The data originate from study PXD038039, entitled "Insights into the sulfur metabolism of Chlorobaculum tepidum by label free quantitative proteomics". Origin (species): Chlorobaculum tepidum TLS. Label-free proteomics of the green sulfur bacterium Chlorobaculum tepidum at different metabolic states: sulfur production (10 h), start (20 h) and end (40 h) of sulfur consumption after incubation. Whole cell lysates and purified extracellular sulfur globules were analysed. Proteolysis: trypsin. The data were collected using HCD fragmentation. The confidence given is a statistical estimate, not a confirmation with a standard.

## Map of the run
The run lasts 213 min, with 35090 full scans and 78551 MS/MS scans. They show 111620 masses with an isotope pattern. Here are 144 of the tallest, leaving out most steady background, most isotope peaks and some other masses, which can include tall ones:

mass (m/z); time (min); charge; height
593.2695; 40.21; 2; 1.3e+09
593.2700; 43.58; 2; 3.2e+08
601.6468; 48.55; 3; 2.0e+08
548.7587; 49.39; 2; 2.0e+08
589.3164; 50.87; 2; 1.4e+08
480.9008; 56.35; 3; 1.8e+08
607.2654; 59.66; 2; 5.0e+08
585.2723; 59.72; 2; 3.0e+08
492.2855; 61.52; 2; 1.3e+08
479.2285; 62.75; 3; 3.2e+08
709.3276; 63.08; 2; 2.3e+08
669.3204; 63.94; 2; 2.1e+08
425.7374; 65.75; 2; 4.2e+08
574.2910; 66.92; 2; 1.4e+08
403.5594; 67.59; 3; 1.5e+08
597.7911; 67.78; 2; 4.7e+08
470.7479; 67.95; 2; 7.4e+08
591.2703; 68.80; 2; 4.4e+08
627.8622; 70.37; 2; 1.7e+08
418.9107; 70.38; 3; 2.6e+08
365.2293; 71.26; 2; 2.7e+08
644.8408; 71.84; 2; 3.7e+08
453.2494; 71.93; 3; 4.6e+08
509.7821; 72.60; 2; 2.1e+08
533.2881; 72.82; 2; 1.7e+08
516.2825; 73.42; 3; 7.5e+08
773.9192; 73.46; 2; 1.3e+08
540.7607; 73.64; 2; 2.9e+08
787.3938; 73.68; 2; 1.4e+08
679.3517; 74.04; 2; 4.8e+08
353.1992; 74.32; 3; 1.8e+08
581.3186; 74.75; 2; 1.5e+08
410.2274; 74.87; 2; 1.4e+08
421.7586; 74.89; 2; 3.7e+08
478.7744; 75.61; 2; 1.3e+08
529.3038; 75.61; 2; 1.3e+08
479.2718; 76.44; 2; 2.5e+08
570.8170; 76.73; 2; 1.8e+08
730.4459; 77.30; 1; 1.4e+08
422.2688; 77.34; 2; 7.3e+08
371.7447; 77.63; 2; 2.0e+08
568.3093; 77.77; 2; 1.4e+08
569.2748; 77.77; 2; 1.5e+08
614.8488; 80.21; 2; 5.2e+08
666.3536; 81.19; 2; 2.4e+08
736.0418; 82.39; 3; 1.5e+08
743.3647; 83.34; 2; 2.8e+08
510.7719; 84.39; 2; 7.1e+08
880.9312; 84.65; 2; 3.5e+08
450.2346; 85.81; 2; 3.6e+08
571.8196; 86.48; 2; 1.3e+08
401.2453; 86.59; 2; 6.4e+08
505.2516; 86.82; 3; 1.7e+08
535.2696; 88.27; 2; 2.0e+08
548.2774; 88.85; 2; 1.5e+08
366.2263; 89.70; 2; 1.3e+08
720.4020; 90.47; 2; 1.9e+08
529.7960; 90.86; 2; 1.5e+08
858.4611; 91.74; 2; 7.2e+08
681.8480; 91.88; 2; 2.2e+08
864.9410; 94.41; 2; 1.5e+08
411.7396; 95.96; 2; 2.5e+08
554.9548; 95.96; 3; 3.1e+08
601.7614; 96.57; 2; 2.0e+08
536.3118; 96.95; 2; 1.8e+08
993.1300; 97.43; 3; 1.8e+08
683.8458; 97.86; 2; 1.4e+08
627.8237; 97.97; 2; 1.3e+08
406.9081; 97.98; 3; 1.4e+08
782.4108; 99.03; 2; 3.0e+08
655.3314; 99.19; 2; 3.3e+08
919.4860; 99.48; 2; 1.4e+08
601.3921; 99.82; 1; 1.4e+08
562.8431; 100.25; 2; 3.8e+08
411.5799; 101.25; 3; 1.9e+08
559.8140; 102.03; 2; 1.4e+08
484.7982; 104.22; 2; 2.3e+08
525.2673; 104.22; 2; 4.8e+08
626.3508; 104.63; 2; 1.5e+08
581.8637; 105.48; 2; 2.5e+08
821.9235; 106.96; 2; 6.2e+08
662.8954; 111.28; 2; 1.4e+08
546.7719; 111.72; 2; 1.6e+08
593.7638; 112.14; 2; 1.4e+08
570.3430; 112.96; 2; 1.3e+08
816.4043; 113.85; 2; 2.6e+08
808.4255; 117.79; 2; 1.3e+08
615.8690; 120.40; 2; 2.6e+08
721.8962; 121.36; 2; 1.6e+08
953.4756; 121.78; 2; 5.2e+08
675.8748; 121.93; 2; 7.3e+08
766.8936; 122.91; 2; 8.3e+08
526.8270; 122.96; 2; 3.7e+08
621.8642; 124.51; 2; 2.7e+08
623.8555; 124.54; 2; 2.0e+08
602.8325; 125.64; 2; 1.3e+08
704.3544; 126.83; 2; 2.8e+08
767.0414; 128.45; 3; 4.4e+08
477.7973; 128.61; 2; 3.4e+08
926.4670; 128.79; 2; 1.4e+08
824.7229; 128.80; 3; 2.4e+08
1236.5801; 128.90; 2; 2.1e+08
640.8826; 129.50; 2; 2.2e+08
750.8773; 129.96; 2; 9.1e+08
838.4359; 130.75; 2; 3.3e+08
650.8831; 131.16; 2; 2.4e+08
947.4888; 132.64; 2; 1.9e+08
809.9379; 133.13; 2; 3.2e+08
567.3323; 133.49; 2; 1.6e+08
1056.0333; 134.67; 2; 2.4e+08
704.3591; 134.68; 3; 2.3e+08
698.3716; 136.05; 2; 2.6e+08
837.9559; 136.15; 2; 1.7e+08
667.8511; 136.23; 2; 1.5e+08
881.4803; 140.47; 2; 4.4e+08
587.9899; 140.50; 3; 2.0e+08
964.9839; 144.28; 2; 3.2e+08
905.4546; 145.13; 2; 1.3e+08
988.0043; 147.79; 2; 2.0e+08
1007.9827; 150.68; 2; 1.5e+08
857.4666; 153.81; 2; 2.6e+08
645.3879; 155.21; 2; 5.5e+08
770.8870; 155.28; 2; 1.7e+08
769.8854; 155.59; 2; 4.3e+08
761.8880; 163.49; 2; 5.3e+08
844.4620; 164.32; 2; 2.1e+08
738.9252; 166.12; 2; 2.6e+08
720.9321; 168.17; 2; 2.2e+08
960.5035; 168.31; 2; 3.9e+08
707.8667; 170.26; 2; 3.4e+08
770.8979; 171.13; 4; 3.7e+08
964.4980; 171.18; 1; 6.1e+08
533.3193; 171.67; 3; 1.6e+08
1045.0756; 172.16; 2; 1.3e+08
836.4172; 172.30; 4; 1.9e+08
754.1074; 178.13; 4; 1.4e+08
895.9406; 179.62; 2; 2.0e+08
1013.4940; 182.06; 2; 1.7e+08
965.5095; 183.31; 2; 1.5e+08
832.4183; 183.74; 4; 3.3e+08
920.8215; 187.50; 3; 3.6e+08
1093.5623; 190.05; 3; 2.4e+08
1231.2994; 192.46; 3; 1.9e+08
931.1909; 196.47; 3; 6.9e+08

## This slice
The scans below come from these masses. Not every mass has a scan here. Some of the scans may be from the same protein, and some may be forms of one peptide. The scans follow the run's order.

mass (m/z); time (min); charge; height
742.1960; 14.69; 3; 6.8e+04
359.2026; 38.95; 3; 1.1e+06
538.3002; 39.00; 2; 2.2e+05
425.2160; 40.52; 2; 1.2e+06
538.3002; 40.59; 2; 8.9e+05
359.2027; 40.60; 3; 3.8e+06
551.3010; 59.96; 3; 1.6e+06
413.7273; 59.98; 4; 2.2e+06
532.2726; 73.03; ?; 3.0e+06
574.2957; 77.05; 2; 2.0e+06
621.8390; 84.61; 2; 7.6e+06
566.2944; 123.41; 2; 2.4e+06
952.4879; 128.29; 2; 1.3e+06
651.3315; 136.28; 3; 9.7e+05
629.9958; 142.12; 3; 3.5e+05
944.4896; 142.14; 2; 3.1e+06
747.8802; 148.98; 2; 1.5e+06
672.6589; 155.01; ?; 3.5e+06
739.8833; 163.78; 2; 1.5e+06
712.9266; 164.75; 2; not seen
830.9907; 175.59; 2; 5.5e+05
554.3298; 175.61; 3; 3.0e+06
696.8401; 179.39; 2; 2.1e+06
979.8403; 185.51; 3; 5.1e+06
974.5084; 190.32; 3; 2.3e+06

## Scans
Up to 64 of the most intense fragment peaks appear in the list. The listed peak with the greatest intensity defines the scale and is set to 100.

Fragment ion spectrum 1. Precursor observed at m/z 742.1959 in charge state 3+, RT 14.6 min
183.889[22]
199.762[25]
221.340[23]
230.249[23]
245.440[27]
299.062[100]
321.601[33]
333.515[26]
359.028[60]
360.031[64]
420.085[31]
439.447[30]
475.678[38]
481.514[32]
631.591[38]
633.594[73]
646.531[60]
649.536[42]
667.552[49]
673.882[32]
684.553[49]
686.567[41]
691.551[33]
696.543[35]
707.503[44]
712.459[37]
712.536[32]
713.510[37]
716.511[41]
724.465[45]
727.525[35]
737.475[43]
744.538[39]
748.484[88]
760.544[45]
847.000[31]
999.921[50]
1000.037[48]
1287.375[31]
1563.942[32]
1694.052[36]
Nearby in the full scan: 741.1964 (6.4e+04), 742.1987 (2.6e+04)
Peptide matches: unassigned

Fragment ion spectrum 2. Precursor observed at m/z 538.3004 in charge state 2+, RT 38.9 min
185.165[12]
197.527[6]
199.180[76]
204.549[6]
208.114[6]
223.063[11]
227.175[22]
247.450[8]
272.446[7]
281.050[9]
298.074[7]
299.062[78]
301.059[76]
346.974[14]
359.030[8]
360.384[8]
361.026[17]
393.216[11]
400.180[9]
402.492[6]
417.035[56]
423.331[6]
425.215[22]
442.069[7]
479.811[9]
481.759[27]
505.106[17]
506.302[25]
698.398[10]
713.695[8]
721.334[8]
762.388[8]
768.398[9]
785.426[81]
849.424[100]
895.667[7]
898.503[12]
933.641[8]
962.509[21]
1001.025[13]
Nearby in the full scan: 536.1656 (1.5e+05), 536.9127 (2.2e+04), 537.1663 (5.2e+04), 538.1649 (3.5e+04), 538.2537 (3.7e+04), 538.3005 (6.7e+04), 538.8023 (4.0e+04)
Peptide matches:
1. ILSGM[Oxidation]RPTGK (high)
Protein: Tryptophan--tRNA ligase (trpS, Q8KGF5)
Interpreted peaks:
m/z 762.388: y7
m/z 849.424: y8
m/z 425.215: y8^2
m/z 962.509: y9
m/z 481.759: y9^2
m/z 227.175: b2
m/z 698.398: y7-64
m/z 785.426: y8-64
m/z 393.216: y8-64^2
m/z 199.180: a2
m/z 506.302: precursor-64^2

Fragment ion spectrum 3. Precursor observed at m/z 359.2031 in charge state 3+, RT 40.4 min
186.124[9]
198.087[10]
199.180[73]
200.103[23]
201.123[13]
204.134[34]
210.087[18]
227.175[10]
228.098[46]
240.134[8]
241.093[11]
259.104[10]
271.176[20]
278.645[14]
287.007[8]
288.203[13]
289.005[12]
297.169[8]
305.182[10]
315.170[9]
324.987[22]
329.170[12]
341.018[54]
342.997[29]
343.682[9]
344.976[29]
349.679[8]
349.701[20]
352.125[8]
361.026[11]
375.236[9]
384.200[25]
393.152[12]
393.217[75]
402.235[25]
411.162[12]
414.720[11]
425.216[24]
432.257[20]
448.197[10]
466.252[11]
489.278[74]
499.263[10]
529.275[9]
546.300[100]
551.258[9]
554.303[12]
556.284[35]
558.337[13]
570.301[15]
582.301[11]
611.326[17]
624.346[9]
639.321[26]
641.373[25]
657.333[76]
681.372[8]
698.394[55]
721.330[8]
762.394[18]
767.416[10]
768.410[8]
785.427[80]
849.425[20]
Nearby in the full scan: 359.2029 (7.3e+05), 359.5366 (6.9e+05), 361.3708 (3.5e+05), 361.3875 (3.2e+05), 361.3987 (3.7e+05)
The same neutral mass as scan 2, at another charge, but 2 min later. Shared peaks include scan 2's b2, y7, y8 and y8^2.
Peptide matches:
1. ILSGM[Oxidation]RPTGK (very high)
Protein: Tryptophan--tRNA ligase (trpS, Q8KGF5)
Interpreted peaks:
m/z 204.134: y2
m/z 305.182: y3
m/z 402.235: y4
m/z 558.337: y5
m/z 762.394: y7
m/z 849.425: y8
m/z 425.216: y8^2
m/z 227.175: b2
m/z 186.124: y2-18
m/z 641.373: y6-64
m/z 698.394: y7-64
m/z 785.427: y8-64
m/z 393.217: y8-64^2
m/z 657.333: b6-17
m/z 329.170: b6-17^2
m/z 199.180: a2
m/z 448.197: int SGM[Oxidation]R

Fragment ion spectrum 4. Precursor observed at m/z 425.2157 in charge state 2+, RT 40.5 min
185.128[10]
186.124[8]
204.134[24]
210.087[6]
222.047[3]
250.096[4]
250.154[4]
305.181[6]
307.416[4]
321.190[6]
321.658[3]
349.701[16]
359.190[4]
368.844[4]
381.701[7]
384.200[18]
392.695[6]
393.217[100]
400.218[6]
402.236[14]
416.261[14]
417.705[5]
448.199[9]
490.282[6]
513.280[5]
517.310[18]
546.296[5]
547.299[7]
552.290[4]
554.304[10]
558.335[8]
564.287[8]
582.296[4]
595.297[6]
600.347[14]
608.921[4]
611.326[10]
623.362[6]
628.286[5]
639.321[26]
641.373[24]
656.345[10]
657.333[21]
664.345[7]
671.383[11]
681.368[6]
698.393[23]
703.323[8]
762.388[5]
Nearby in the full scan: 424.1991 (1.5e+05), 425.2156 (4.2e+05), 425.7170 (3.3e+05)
Against scan 3, the neutral mass is about 226.17 Da lighter. Recurring here: scan 3's y2, y3, y4, y5 and y7.
Peptide matches:
1. SGM[Oxidation]RPTGK (very high)
Protein: Tryptophan--tRNA ligase (trpS, Q8KGF5)
Interpreted peaks:
m/z 204.134: y2
m/z 305.181: y3
m/z 402.236: y4
m/z 558.335: y5
m/z 762.388: y7
m/z 381.701: y7^2
m/z 448.199: b4
m/z 703.323: b7
m/z 186.124: y2-18
m/z 641.373: y6-64
m/z 698.393: y7-64
m/z 349.701: y7-64^2
m/z 384.200: b4-64
m/z 582.296: b6-64
m/z 628.286: b6-18
m/z 639.321: b7-64
m/z 393.217: precursor-64^2

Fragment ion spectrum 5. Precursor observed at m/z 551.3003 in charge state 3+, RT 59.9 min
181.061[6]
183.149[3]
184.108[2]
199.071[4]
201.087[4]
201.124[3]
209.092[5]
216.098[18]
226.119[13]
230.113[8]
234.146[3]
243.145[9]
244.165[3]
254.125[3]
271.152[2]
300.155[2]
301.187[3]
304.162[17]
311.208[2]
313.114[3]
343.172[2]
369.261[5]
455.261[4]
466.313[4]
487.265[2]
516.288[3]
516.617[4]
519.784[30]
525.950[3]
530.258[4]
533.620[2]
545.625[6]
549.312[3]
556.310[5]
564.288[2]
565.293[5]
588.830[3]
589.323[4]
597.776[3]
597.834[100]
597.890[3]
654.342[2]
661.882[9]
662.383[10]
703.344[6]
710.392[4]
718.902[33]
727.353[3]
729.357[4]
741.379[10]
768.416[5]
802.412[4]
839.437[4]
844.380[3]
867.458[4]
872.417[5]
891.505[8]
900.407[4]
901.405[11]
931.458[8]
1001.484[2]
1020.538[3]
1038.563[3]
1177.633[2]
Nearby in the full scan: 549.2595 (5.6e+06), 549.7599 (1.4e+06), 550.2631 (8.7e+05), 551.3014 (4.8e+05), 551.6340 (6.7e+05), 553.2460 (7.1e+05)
Peptide matches:
1. SQNKPGAIGLRPEER (high)
Protein: AP (Apurinic or apyrimidinic) endonuclease, xth family (xth, Q8KAM0)
Interpreted peaks:
m/z 304.162: y2
m/z 530.258: y4
m/z 549.312: y10^2
m/z 597.834: y11^2
m/z 661.882: y12^2
m/z 718.902: y13^2
m/z 216.098: b2
m/z 839.437: y7-17
m/z 1177.633: y11-17
m/z 588.830: y11-18^2
m/z 589.323: y11-17^2
m/z 710.392: y13-17^2
m/z 199.071: b2-17
m/z 313.114: b3-17
m/z 545.625: precursor-17^3
m/z 226.119: int PGA
m/z 243.145: int NK
m/z 662.383: y12^2+i
Probable second peptide in the scan: TGAMSYGSISK, 2+, precursor 551.27. Ions: b3 230.113, y2 234.146, y6 654.342, y7 741.379, y8 872.417

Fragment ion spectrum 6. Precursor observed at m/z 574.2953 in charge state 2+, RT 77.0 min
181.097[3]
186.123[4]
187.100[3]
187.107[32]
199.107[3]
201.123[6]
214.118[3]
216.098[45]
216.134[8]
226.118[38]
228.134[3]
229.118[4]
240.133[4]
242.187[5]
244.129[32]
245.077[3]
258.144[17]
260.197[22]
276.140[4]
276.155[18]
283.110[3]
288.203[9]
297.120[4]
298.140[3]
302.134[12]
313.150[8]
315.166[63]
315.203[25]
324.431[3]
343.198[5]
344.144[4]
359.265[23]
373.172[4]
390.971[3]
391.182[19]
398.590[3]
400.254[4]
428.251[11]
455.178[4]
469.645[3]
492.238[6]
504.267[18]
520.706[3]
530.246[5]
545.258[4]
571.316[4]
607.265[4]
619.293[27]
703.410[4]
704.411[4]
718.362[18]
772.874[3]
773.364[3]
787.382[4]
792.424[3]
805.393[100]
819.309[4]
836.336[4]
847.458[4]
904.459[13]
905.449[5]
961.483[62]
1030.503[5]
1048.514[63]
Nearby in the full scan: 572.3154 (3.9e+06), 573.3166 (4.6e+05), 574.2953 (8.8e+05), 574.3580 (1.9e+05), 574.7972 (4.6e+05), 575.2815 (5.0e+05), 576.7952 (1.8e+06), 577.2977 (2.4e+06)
Peptide matches:
1. VSGVSVDLDEK (very high)
Protein: AP (Apurinic or apyrimidinic) endonuclease, xth family (xth, Q8KAM0)
Interpreted peaks:
m/z 276.155: y2
m/z 391.182: y3
m/z 504.267: y4
m/z 619.293: y5
m/z 718.362: y6
m/z 805.393: y7
m/z 904.459: y8
m/z 961.483: y9
m/z 1048.514: y10
m/z 187.107: b2
m/z 244.129: b3
m/z 343.198: b4
m/z 258.144: y2-18
m/z 373.172: y3-18
m/z 787.382: y7-18
m/z 1030.503: y10-18
m/z 226.118: b3-18
m/z 216.134: a3
m/z 315.203: a4
m/z 201.123: int DL-28
m/z 229.118: int DL
m/z 245.077: int DE
m/z 302.134: int SVD
m/z 344.144: int DLD

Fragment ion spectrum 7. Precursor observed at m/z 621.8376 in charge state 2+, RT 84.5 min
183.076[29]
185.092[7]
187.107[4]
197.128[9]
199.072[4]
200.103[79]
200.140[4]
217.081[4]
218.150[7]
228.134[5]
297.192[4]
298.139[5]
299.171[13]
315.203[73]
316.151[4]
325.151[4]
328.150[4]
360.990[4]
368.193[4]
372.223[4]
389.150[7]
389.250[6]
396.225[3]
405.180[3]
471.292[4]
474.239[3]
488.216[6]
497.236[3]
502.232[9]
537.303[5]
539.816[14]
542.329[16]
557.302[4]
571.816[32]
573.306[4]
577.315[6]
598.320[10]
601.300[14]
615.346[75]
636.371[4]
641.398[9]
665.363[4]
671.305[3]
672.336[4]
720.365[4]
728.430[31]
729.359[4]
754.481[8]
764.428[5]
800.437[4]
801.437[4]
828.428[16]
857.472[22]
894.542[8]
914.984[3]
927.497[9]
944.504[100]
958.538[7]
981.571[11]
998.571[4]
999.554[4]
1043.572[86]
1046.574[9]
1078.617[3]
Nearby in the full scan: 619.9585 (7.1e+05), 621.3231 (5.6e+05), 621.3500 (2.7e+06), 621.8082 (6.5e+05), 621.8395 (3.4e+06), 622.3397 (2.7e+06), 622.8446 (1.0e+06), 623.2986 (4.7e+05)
Peptide matches:
1. AQVSEIPETIR (very high)
Protein: AP (Apurinic or apyrimidinic) endonuclease, xth family (xth, Q8KAM0)
Interpreted peaks:
m/z 389.250: y3
m/z 615.346: y5
m/z 728.430: y6
m/z 857.472: y7
m/z 944.504: y8
m/z 1043.572: y9
m/z 200.103: b2
m/z 299.171: b3
m/z 372.223: y3-17
m/z 598.320: y5-17
m/z 577.315: y10-18^2
m/z 183.076: b2-17
m/z 368.193: b4-18
m/z 497.236: b5-18
m/z 187.107: int VS
m/z 199.072: int SE-18
m/z 200.140: int QV-28
m/z 217.081: int SE
m/z 228.134: int QV
m/z 298.139: int VSE-18
m/z 316.151: int VSE
m/z 328.150: int PET
Probable second peptide in the scan: VPSGM[Oxidation]LVAGVPAK, 2+, precursor 621.35. Ions: b2 197.128, y2 218.150, y3 315.203, y5 471.292, b5 488.216, y6 542.329, b6 601.300, y7 641.398, y8 754.481, b9 828.428, b10 927.497, y10 958.538

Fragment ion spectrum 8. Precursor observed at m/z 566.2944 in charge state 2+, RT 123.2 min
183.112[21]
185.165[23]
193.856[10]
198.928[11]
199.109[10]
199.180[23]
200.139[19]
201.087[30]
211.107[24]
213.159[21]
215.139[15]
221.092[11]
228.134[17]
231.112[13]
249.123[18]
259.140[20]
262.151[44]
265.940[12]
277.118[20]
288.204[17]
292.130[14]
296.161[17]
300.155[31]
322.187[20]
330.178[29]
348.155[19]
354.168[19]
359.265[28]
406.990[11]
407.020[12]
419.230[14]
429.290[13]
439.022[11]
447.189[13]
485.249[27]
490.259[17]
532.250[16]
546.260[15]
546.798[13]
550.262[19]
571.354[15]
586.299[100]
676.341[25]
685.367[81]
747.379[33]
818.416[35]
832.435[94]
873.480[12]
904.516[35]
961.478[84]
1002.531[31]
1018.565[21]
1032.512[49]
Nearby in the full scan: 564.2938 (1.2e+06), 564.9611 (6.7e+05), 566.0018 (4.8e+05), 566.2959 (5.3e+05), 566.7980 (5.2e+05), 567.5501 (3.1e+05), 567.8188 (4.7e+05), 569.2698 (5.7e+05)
Peptide matches:
1. EALAAWLDSR (very high)
Protein: AP (Apurinic or apyrimidinic) endonuclease, xth family (xth, Q8KAM0)
Interpreted peaks:
m/z 262.151: y2
m/z 490.259: y4
m/z 676.341: y5
m/z 747.379: y6
m/z 818.416: y7
m/z 1002.531: y9
m/z 201.087: b2
m/z 296.161: b3-18
Probable second peptide in the scan: VAEFVTYFR, 2+, precursor 566.30. Ions: b3 300.155, y2 322.187, y3 485.249, y4 586.299, y5 685.367, y6 832.435, y7 961.478, y8 1032.512

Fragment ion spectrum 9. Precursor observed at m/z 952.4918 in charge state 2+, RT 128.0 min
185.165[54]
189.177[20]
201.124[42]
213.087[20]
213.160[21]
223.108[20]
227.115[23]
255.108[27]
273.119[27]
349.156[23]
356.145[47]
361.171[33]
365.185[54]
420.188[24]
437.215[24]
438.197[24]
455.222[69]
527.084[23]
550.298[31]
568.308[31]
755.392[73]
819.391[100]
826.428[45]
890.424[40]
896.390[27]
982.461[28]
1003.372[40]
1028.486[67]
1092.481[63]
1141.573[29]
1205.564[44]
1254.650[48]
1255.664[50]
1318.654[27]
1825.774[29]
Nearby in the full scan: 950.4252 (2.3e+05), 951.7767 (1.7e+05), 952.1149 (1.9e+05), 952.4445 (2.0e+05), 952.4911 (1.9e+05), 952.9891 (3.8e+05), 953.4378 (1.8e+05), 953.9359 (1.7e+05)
Peptide matches:
1. SLGNTILLSDAPEEVM[Oxidation]AK (high)
Protein: Tryptophan--tRNA ligase (trpS, Q8KGF5)
Interpreted peaks:
m/z 365.185: y3
m/z 819.391: y7
m/z 890.424: y8
m/z 1092.481: y10
m/z 1205.564: y11
m/z 1318.654: y12
m/z 201.124: b2
m/z 755.392: y7-64
m/z 826.428: y8-64
m/z 1028.486: y10-64
m/z 1141.573: y11-64
m/z 1254.650: y12-64
m/z 455.222: b5-18
m/z 568.308: b6-18
m/z 255.108: int GNT-18
m/z 273.119: int GNT
m/z 356.145: int PEE
m/z 1255.664: y12-64+i

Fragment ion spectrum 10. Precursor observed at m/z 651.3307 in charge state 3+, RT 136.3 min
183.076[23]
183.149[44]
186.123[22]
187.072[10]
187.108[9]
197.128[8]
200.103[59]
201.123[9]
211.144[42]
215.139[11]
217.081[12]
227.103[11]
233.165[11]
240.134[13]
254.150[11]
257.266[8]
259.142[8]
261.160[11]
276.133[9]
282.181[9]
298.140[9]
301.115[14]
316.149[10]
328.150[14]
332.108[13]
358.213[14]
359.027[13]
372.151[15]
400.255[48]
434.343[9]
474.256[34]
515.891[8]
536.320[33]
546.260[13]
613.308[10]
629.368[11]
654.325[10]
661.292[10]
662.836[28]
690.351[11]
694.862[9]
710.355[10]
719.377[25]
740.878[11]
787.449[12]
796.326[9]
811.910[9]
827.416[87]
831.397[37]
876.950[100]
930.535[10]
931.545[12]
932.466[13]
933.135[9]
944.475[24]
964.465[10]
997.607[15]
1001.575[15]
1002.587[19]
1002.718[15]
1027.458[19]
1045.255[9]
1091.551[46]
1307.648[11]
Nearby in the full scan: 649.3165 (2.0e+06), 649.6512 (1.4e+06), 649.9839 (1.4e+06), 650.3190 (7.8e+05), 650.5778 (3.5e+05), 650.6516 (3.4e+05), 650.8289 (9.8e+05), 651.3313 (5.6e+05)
Peptide matches:
1. AQVSEIPETIRDFAGYR (high)
Protein: AP (Apurinic or apyrimidinic) endonuclease, xth family (xth, Q8KAM0)
Interpreted peaks:
m/z 613.308: y5
m/z 662.836: y11^2
m/z 719.377: y12^2
m/z 827.416: y14^2
m/z 876.950: y15^2
m/z 200.103: b2
m/z 1307.648: y11-17
m/z 654.325: y11-17^2
m/z 932.466: y16-17^2
m/z 183.076: b2-17
m/z 276.133: int FAG
m/z 298.140: int VSE-18
m/z 316.149: int VSE
m/z 328.150: int PET

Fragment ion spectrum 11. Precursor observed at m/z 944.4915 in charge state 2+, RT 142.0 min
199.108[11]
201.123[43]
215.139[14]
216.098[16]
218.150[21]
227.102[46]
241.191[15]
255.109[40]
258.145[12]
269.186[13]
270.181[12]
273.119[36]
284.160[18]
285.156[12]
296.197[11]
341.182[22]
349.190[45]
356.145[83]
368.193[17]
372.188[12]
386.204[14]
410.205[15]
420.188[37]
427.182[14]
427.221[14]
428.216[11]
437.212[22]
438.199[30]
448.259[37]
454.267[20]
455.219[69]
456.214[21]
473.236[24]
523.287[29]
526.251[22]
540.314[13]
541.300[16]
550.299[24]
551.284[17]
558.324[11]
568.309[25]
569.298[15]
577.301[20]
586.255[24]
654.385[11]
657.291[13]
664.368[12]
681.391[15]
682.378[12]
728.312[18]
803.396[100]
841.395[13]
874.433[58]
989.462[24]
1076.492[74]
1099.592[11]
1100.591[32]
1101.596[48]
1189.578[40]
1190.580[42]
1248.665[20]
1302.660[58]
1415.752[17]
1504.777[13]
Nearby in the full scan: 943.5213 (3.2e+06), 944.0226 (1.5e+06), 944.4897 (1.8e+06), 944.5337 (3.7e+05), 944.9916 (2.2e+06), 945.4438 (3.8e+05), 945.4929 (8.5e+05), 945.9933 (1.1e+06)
Relative to scan 9, this peptide measures about 16.00 Da lighter. Shared peaks include that scan's b2. Moved by the same mass: that scan's y3 to 349.190, y7 to 803.396, y8 to 874.433, y10 to 1076.492, y11 to 1189.578.
Peptide matches:
1. SLGNTILLSDAPEEVMAK (very high)
Protein: Tryptophan--tRNA ligase (trpS, Q8KGF5)
Interpreted peaks:
m/z 218.150: y2
m/z 349.190: y3
m/z 448.259: y4
m/z 577.301: y5
m/z 803.396: y7
m/z 874.433: y8
m/z 989.462: y9
m/z 1076.492: y10
m/z 1189.578: y11
m/z 1302.660: y12
m/z 1415.752: y13
m/z 201.123: b2
m/z 258.145: b3
m/z 372.188: b4
m/z 473.236: b5
m/z 568.309: b6-18
m/z 569.298: b6-17
m/z 681.391: b7-18
m/z 682.378: b7-17
m/z 199.108: int PE-28
m/z 215.139: int TI
m/z 216.098: int NT
m/z 227.102: int PE
m/z 255.109: int GNT-18
m/z 273.119: int GNT
m/z 285.156: int LGN
m/z 356.145: int PEE
m/z 386.204: int LGNT
m/z 427.182: int APEE
m/z 586.255: int PEEVM
m/z 657.291: int PEEVMA
m/z 1190.580: y11+i

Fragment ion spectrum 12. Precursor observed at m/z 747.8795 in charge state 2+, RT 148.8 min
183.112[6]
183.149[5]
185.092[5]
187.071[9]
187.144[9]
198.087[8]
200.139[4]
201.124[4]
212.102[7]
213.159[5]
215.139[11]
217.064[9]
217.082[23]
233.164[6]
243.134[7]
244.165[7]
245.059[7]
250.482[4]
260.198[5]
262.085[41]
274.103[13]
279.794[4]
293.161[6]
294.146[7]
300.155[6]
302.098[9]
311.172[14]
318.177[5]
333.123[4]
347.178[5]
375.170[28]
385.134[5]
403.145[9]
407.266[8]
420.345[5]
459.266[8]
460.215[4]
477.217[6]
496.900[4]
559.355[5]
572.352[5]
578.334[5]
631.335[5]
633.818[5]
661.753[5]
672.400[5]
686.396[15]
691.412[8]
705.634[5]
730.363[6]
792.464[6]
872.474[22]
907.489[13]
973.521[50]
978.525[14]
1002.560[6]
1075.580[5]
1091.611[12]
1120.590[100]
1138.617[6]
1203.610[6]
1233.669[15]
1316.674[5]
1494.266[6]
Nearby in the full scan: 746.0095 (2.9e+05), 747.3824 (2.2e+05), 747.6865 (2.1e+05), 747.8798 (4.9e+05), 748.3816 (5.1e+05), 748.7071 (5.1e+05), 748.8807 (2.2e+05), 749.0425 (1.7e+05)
Peptide matches:
1. M[Oxidation]NIFTWNINGIR (very high)
Protein: AP (Apurinic or apyrimidinic) endonuclease, xth family (xth, Q8KAM0)
Interpreted peaks:
m/z 459.266: y4
m/z 572.352: y5
m/z 686.396: y6
m/z 872.474: y7
m/z 973.521: y8
m/z 1120.590: y9
m/z 1233.669: y10
m/z 262.085: b2
m/z 375.170: b3
m/z 198.087: b2-64
m/z 245.059: b2-17
m/z 311.172: b3-64
m/z 347.178: a3

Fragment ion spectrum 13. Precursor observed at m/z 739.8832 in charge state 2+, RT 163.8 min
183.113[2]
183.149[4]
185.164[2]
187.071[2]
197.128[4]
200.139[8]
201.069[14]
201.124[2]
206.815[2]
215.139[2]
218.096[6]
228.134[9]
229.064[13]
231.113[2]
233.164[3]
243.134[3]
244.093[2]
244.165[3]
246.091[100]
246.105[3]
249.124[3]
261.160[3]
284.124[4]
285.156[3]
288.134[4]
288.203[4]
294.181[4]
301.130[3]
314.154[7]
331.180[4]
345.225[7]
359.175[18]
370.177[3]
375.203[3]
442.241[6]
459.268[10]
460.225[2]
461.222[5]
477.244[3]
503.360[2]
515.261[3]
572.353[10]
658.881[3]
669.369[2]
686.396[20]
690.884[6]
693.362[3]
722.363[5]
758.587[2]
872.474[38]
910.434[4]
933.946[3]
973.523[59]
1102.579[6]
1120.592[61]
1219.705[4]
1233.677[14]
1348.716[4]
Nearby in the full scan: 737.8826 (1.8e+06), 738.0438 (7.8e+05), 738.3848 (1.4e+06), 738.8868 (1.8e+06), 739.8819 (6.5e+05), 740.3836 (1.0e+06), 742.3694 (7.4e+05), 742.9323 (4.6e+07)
Compared with scan 12, the neutral mass is about 15.99 Da lighter. Recurring here: scan 12's y4, y5, y6, y7, y8, y9 and y10. Shifted by that mass: scan 12's b2 to 246.091, b3 to 359.175.
Peptide matches:
1. MNIFTWNINGIR (very high)
Protein: AP (Apurinic or apyrimidinic) endonuclease, xth family (xth, Q8KAM0)
Interpreted peaks:
m/z 288.203: y2
m/z 345.225: y3
m/z 459.268: y4
m/z 572.353: y5
m/z 686.396: y6
m/z 872.474: y7
m/z 973.523: y8
m/z 1120.592: y9
m/z 1233.677: y10
m/z 246.091: b2
m/z 359.175: b3
m/z 442.241: y4-17
m/z 669.369: y6-17
m/z 1102.579: y9-18
m/z 229.064: b2-17
m/z 218.096: a2
m/z 331.180: a3
m/z 200.139: int NI-28
m/z 228.134: int NI
m/z 231.113: int FT-18
m/z 233.164: int IF-28
m/z 249.124: int FT
m/z 261.160: int IF
m/z 285.156: int ING
m/z 288.134: int TW
m/z 301.130: int WN
m/z 375.203: int NIF
m/z 515.261: int TWNI

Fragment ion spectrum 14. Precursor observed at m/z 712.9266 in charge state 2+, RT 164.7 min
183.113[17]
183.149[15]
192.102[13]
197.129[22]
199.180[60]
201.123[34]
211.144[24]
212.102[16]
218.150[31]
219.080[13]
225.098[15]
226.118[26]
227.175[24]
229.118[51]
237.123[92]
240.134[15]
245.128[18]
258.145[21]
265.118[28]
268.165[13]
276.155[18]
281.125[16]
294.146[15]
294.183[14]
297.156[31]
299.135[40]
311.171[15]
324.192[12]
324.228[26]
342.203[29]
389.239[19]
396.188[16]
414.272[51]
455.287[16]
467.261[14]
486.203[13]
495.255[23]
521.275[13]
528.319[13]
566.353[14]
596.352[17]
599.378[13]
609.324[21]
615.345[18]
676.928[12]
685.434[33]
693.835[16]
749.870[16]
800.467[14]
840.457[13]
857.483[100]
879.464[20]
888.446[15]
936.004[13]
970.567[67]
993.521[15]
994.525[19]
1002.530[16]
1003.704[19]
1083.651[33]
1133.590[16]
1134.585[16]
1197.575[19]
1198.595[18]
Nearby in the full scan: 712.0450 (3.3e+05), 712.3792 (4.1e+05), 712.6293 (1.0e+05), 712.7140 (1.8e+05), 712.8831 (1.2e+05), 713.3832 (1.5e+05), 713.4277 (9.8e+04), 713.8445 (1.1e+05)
Peptide matches:
1. EVILLGDINVALR (very high)
Protein: AP (Apurinic or apyrimidinic) endonuclease, xth family (xth, Q8KAM0)
Interpreted peaks:
m/z 685.434: y6
m/z 800.467: y7
m/z 857.483: y8
m/z 970.567: y9
m/z 1083.651: y10
m/z 229.118: b2
m/z 342.203: b3
m/z 455.287: b4
m/z 840.457: y8-17
m/z 324.192: b3-18
m/z 201.123: a2

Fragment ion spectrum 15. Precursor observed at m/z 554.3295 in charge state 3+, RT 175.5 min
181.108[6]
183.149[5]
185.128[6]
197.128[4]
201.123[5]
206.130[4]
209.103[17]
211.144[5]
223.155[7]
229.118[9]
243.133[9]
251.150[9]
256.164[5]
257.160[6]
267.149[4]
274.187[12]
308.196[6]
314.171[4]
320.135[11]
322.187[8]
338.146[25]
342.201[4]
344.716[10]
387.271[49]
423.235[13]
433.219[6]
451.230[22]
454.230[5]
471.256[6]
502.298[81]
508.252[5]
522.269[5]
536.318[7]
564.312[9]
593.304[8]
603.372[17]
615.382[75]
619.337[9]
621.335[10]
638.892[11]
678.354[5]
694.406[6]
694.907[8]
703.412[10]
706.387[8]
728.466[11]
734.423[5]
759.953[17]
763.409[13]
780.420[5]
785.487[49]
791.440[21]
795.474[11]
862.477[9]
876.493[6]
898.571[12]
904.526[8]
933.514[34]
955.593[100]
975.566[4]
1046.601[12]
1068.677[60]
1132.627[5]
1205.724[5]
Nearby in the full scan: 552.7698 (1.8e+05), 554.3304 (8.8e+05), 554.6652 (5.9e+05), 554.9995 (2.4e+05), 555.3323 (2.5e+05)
Peptide matches:
1. AAIEAHLGLGLLDIVR (very high)
Protein: AP (Apurinic or apyrimidinic) endonuclease, xth family (xth, Q8KAM0)
Interpreted peaks:
m/z 274.187: y2
m/z 387.271: y3
m/z 502.298: y4
m/z 615.382: y5
m/z 308.196: y5^2
m/z 728.466: y6
m/z 785.487: y7
m/z 898.571: y8
m/z 955.593: y9
m/z 1068.677: y10
m/z 603.372: y11^2
m/z 638.892: y12^2
m/z 703.412: y13^2
m/z 759.953: y14^2
m/z 795.474: y15^2
m/z 256.164: b3
m/z 593.304: b6
m/z 706.387: b7
m/z 763.409: b8
m/z 876.493: b9
m/z 933.514: b10
m/z 1046.601: b11
m/z 694.406: b14^2
m/z 257.160: y2-17
m/z 181.108: int AH-28
m/z 185.128: int AI
m/z 201.123: int LD-28
m/z 209.103: int AH
m/z 223.155: int HL-28
m/z 229.118: int LD
m/z 243.133: int IE
m/z 251.150: int HL
m/z 314.171: int AIE
m/z 320.135: int EAH-18
m/z 322.187: int AHL
m/z 338.146: int EAH
m/z 342.201: int LLD
m/z 451.230: int IEAH
m/z 694.907: b14^2+i

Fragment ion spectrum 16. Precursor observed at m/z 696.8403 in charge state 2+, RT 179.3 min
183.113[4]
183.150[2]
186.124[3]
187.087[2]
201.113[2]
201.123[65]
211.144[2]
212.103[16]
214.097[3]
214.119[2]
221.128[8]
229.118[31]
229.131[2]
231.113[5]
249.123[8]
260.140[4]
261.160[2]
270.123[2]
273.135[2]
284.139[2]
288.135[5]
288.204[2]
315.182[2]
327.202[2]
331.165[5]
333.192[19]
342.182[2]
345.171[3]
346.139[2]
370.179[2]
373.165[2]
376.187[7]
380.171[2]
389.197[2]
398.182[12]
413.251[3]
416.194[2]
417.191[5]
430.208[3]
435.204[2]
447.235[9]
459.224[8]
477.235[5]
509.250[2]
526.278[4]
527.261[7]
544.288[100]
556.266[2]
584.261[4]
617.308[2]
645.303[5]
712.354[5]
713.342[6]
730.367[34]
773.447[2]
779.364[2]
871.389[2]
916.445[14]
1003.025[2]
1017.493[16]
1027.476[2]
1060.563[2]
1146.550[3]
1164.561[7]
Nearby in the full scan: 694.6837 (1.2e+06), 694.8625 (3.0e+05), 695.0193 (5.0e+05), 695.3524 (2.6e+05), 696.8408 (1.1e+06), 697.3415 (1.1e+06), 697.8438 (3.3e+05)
Peptide matches:
1. DLFTWWPNWK (very high)
Protein: AP (Apurinic or apyrimidinic) endonuclease, xth family (xth, Q8KAM0)
Interpreted peaks:
m/z 333.192: y2
m/z 447.235: y3
m/z 544.288: y4
m/z 730.367: y5
m/z 916.445: y6
m/z 1017.493: y7
m/z 509.250: y7^2
m/z 1164.561: y8
m/z 229.118: b2
m/z 376.187: b3
m/z 477.235: b4
m/z 315.182: y2-18
m/z 430.208: y3-17
m/z 526.278: y4-18
m/z 527.261: y4-17
m/z 713.342: y5-17
m/z 1146.550: y8-18
m/z 459.224: b4-18
m/z 645.303: b5-18
m/z 201.123: a2
m/z 212.103: int PN
m/z 221.128: int FT-28
m/z 231.113: int FT-18
m/z 249.123: int FT
m/z 260.140: int TW-28
m/z 261.160: int LF
m/z 270.123: int TW-18
m/z 284.139: int WP
m/z 288.135: int TW
m/z 345.171: int WW-28
m/z 373.165: int WW
m/z 398.182: int WPN
m/z 417.191: int FTW-18
m/z 435.204: int FTW
m/z 584.261: int WWPN

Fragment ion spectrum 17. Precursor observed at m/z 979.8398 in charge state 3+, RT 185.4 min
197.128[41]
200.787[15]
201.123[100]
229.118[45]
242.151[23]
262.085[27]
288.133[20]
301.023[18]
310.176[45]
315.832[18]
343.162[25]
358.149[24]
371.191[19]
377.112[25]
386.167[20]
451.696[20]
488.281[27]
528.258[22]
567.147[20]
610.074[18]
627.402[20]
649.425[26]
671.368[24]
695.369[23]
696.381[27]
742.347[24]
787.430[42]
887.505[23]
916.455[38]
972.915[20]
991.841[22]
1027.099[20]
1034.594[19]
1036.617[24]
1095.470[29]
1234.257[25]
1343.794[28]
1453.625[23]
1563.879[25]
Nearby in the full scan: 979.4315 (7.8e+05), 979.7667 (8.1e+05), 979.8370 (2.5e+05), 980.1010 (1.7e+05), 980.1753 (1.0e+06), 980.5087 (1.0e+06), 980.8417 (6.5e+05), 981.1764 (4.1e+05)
Peptide matches:
1. DLNM[Oxidation]DSLVYGHLGYPVLQAADILLYK (high)
Protein: Tryptophan--tRNA ligase (trpS, Q8KGF5)
Interpreted peaks:
m/z 310.176: y2
m/z 649.425: y5
m/z 1034.594: y9
m/z 1343.794: y12
m/z 1563.879: y14
m/z 229.118: b2
m/z 343.162: b3
m/z 201.123: a2
m/z 358.149: int YGH
m/z 371.191: int AADI
m/z 377.112: int NM[Oxidation]D
m/z 386.167: int QAAD

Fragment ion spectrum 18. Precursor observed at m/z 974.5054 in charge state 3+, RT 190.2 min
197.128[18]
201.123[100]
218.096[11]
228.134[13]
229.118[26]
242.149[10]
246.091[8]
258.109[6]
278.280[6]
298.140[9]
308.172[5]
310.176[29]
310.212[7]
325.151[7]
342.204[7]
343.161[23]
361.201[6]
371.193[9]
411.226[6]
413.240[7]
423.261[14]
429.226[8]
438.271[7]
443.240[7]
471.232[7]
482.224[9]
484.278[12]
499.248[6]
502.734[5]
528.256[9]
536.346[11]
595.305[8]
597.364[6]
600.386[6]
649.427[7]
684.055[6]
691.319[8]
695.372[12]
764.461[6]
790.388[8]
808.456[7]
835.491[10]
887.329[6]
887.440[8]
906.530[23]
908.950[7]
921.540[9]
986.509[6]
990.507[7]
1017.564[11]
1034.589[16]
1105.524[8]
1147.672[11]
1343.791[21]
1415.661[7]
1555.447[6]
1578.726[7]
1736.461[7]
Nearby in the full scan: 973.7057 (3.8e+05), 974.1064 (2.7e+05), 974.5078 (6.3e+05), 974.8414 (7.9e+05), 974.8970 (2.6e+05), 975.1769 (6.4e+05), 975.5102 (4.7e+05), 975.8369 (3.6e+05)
Compared with scan 17, the neutral mass is about 16.00 Da lighter. Recurring here: scan 17's b2, b3, y2, y5, y9 and y12.
Peptide matches:
1. DLNMDSLVYGHLGYPVLQAADILLYK (very high)
Protein: Tryptophan--tRNA ligase (trpS, Q8KGF5)
Interpreted peaks:
m/z 310.176: y2
m/z 423.261: y3
m/z 536.346: y4
m/z 649.427: y5
m/z 764.461: y6
m/z 835.491: y7
m/z 906.530: y8
m/z 1034.589: y9
m/z 1147.672: y10
m/z 1343.791: y12
m/z 1017.564: y18^2
m/z 229.118: b2
m/z 343.161: b3
m/z 1415.661: b13
m/z 1578.726: b14
m/z 325.151: b3-18
m/z 201.123: a2
m/z 197.128: int PV
m/z 218.096: int NM-28
m/z 228.134: int LN
m/z 242.149: int LQ
m/z 246.091: int NM
m/z 258.109: int AAD
m/z 308.172: int GHL
m/z 310.212: int PVL
m/z 342.204: int DIL
m/z 371.193: int AADI
m/z 413.240: int ADIL
m/z 438.271: int PVLQ
m/z 471.232: int YGHL

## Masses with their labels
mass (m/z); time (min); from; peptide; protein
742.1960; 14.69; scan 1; not assigned; -
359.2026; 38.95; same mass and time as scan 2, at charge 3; ILSGM[Oxidation]RPTGK; trpS
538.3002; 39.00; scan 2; ILSGM[Oxidation]RPTGK; trpS
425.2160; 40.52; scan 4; SGM[Oxidation]RPTGK; trpS
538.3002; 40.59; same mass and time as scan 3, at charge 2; ILSGM[Oxidation]RPTGK; trpS
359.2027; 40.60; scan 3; ILSGM[Oxidation]RPTGK; trpS
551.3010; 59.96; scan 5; SQNKPGAIGLRPEER; xth
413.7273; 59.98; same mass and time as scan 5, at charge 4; SQNKPGAIGLRPEER; xth
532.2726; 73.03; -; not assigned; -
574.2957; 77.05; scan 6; VSGVSVDLDEK; xth
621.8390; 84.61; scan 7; AQVSEIPETIR; xth
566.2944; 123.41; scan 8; EALAAWLDSR; xth
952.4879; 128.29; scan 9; SLGNTILLSDAPEEVM[Oxidation]AK; trpS
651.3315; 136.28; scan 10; AQVSEIPETIRDFAGYR; xth
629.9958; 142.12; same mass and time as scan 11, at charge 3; SLGNTILLSDAPEEVMAK; trpS
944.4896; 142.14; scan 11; SLGNTILLSDAPEEVMAK; trpS
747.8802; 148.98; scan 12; M[Oxidation]NIFTWNINGIR; xth
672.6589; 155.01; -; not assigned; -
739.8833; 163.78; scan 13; MNIFTWNINGIR; xth
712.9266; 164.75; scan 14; EVILLGDINVALR; xth
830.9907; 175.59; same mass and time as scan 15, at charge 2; AAIEAHLGLGLLDIVR; xth
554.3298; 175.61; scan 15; AAIEAHLGLGLLDIVR; xth
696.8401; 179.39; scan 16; DLFTWWPNWK; xth
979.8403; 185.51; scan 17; DLNM[Oxidation]DSLVYGHLGYPVLQAADILLYK; trpS
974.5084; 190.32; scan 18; DLNMDSLVYGHLGYPVLQAADILLYK; trpS

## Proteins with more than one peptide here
- Scans 2, 3, 4, 9, 11, 17 and 18: 4 peptides of Tryptophan--tRNA ligase (trpS, Q8KGF5). These scans cover residues 6-15, 124-149 and 211-228 of its 344 residues.
- Scans 5, 6, 7, 8, 10, 12, 13, 14, 15 and 16: 9 peptides of AP (Apurinic or apyrimidinic) endonuclease, xth family (xth, Q8KAM0). These scans cover residues 1-12, 16-25, 37-53, 140-152, 159-189, 197-206 and 230-240 of its 253 residues.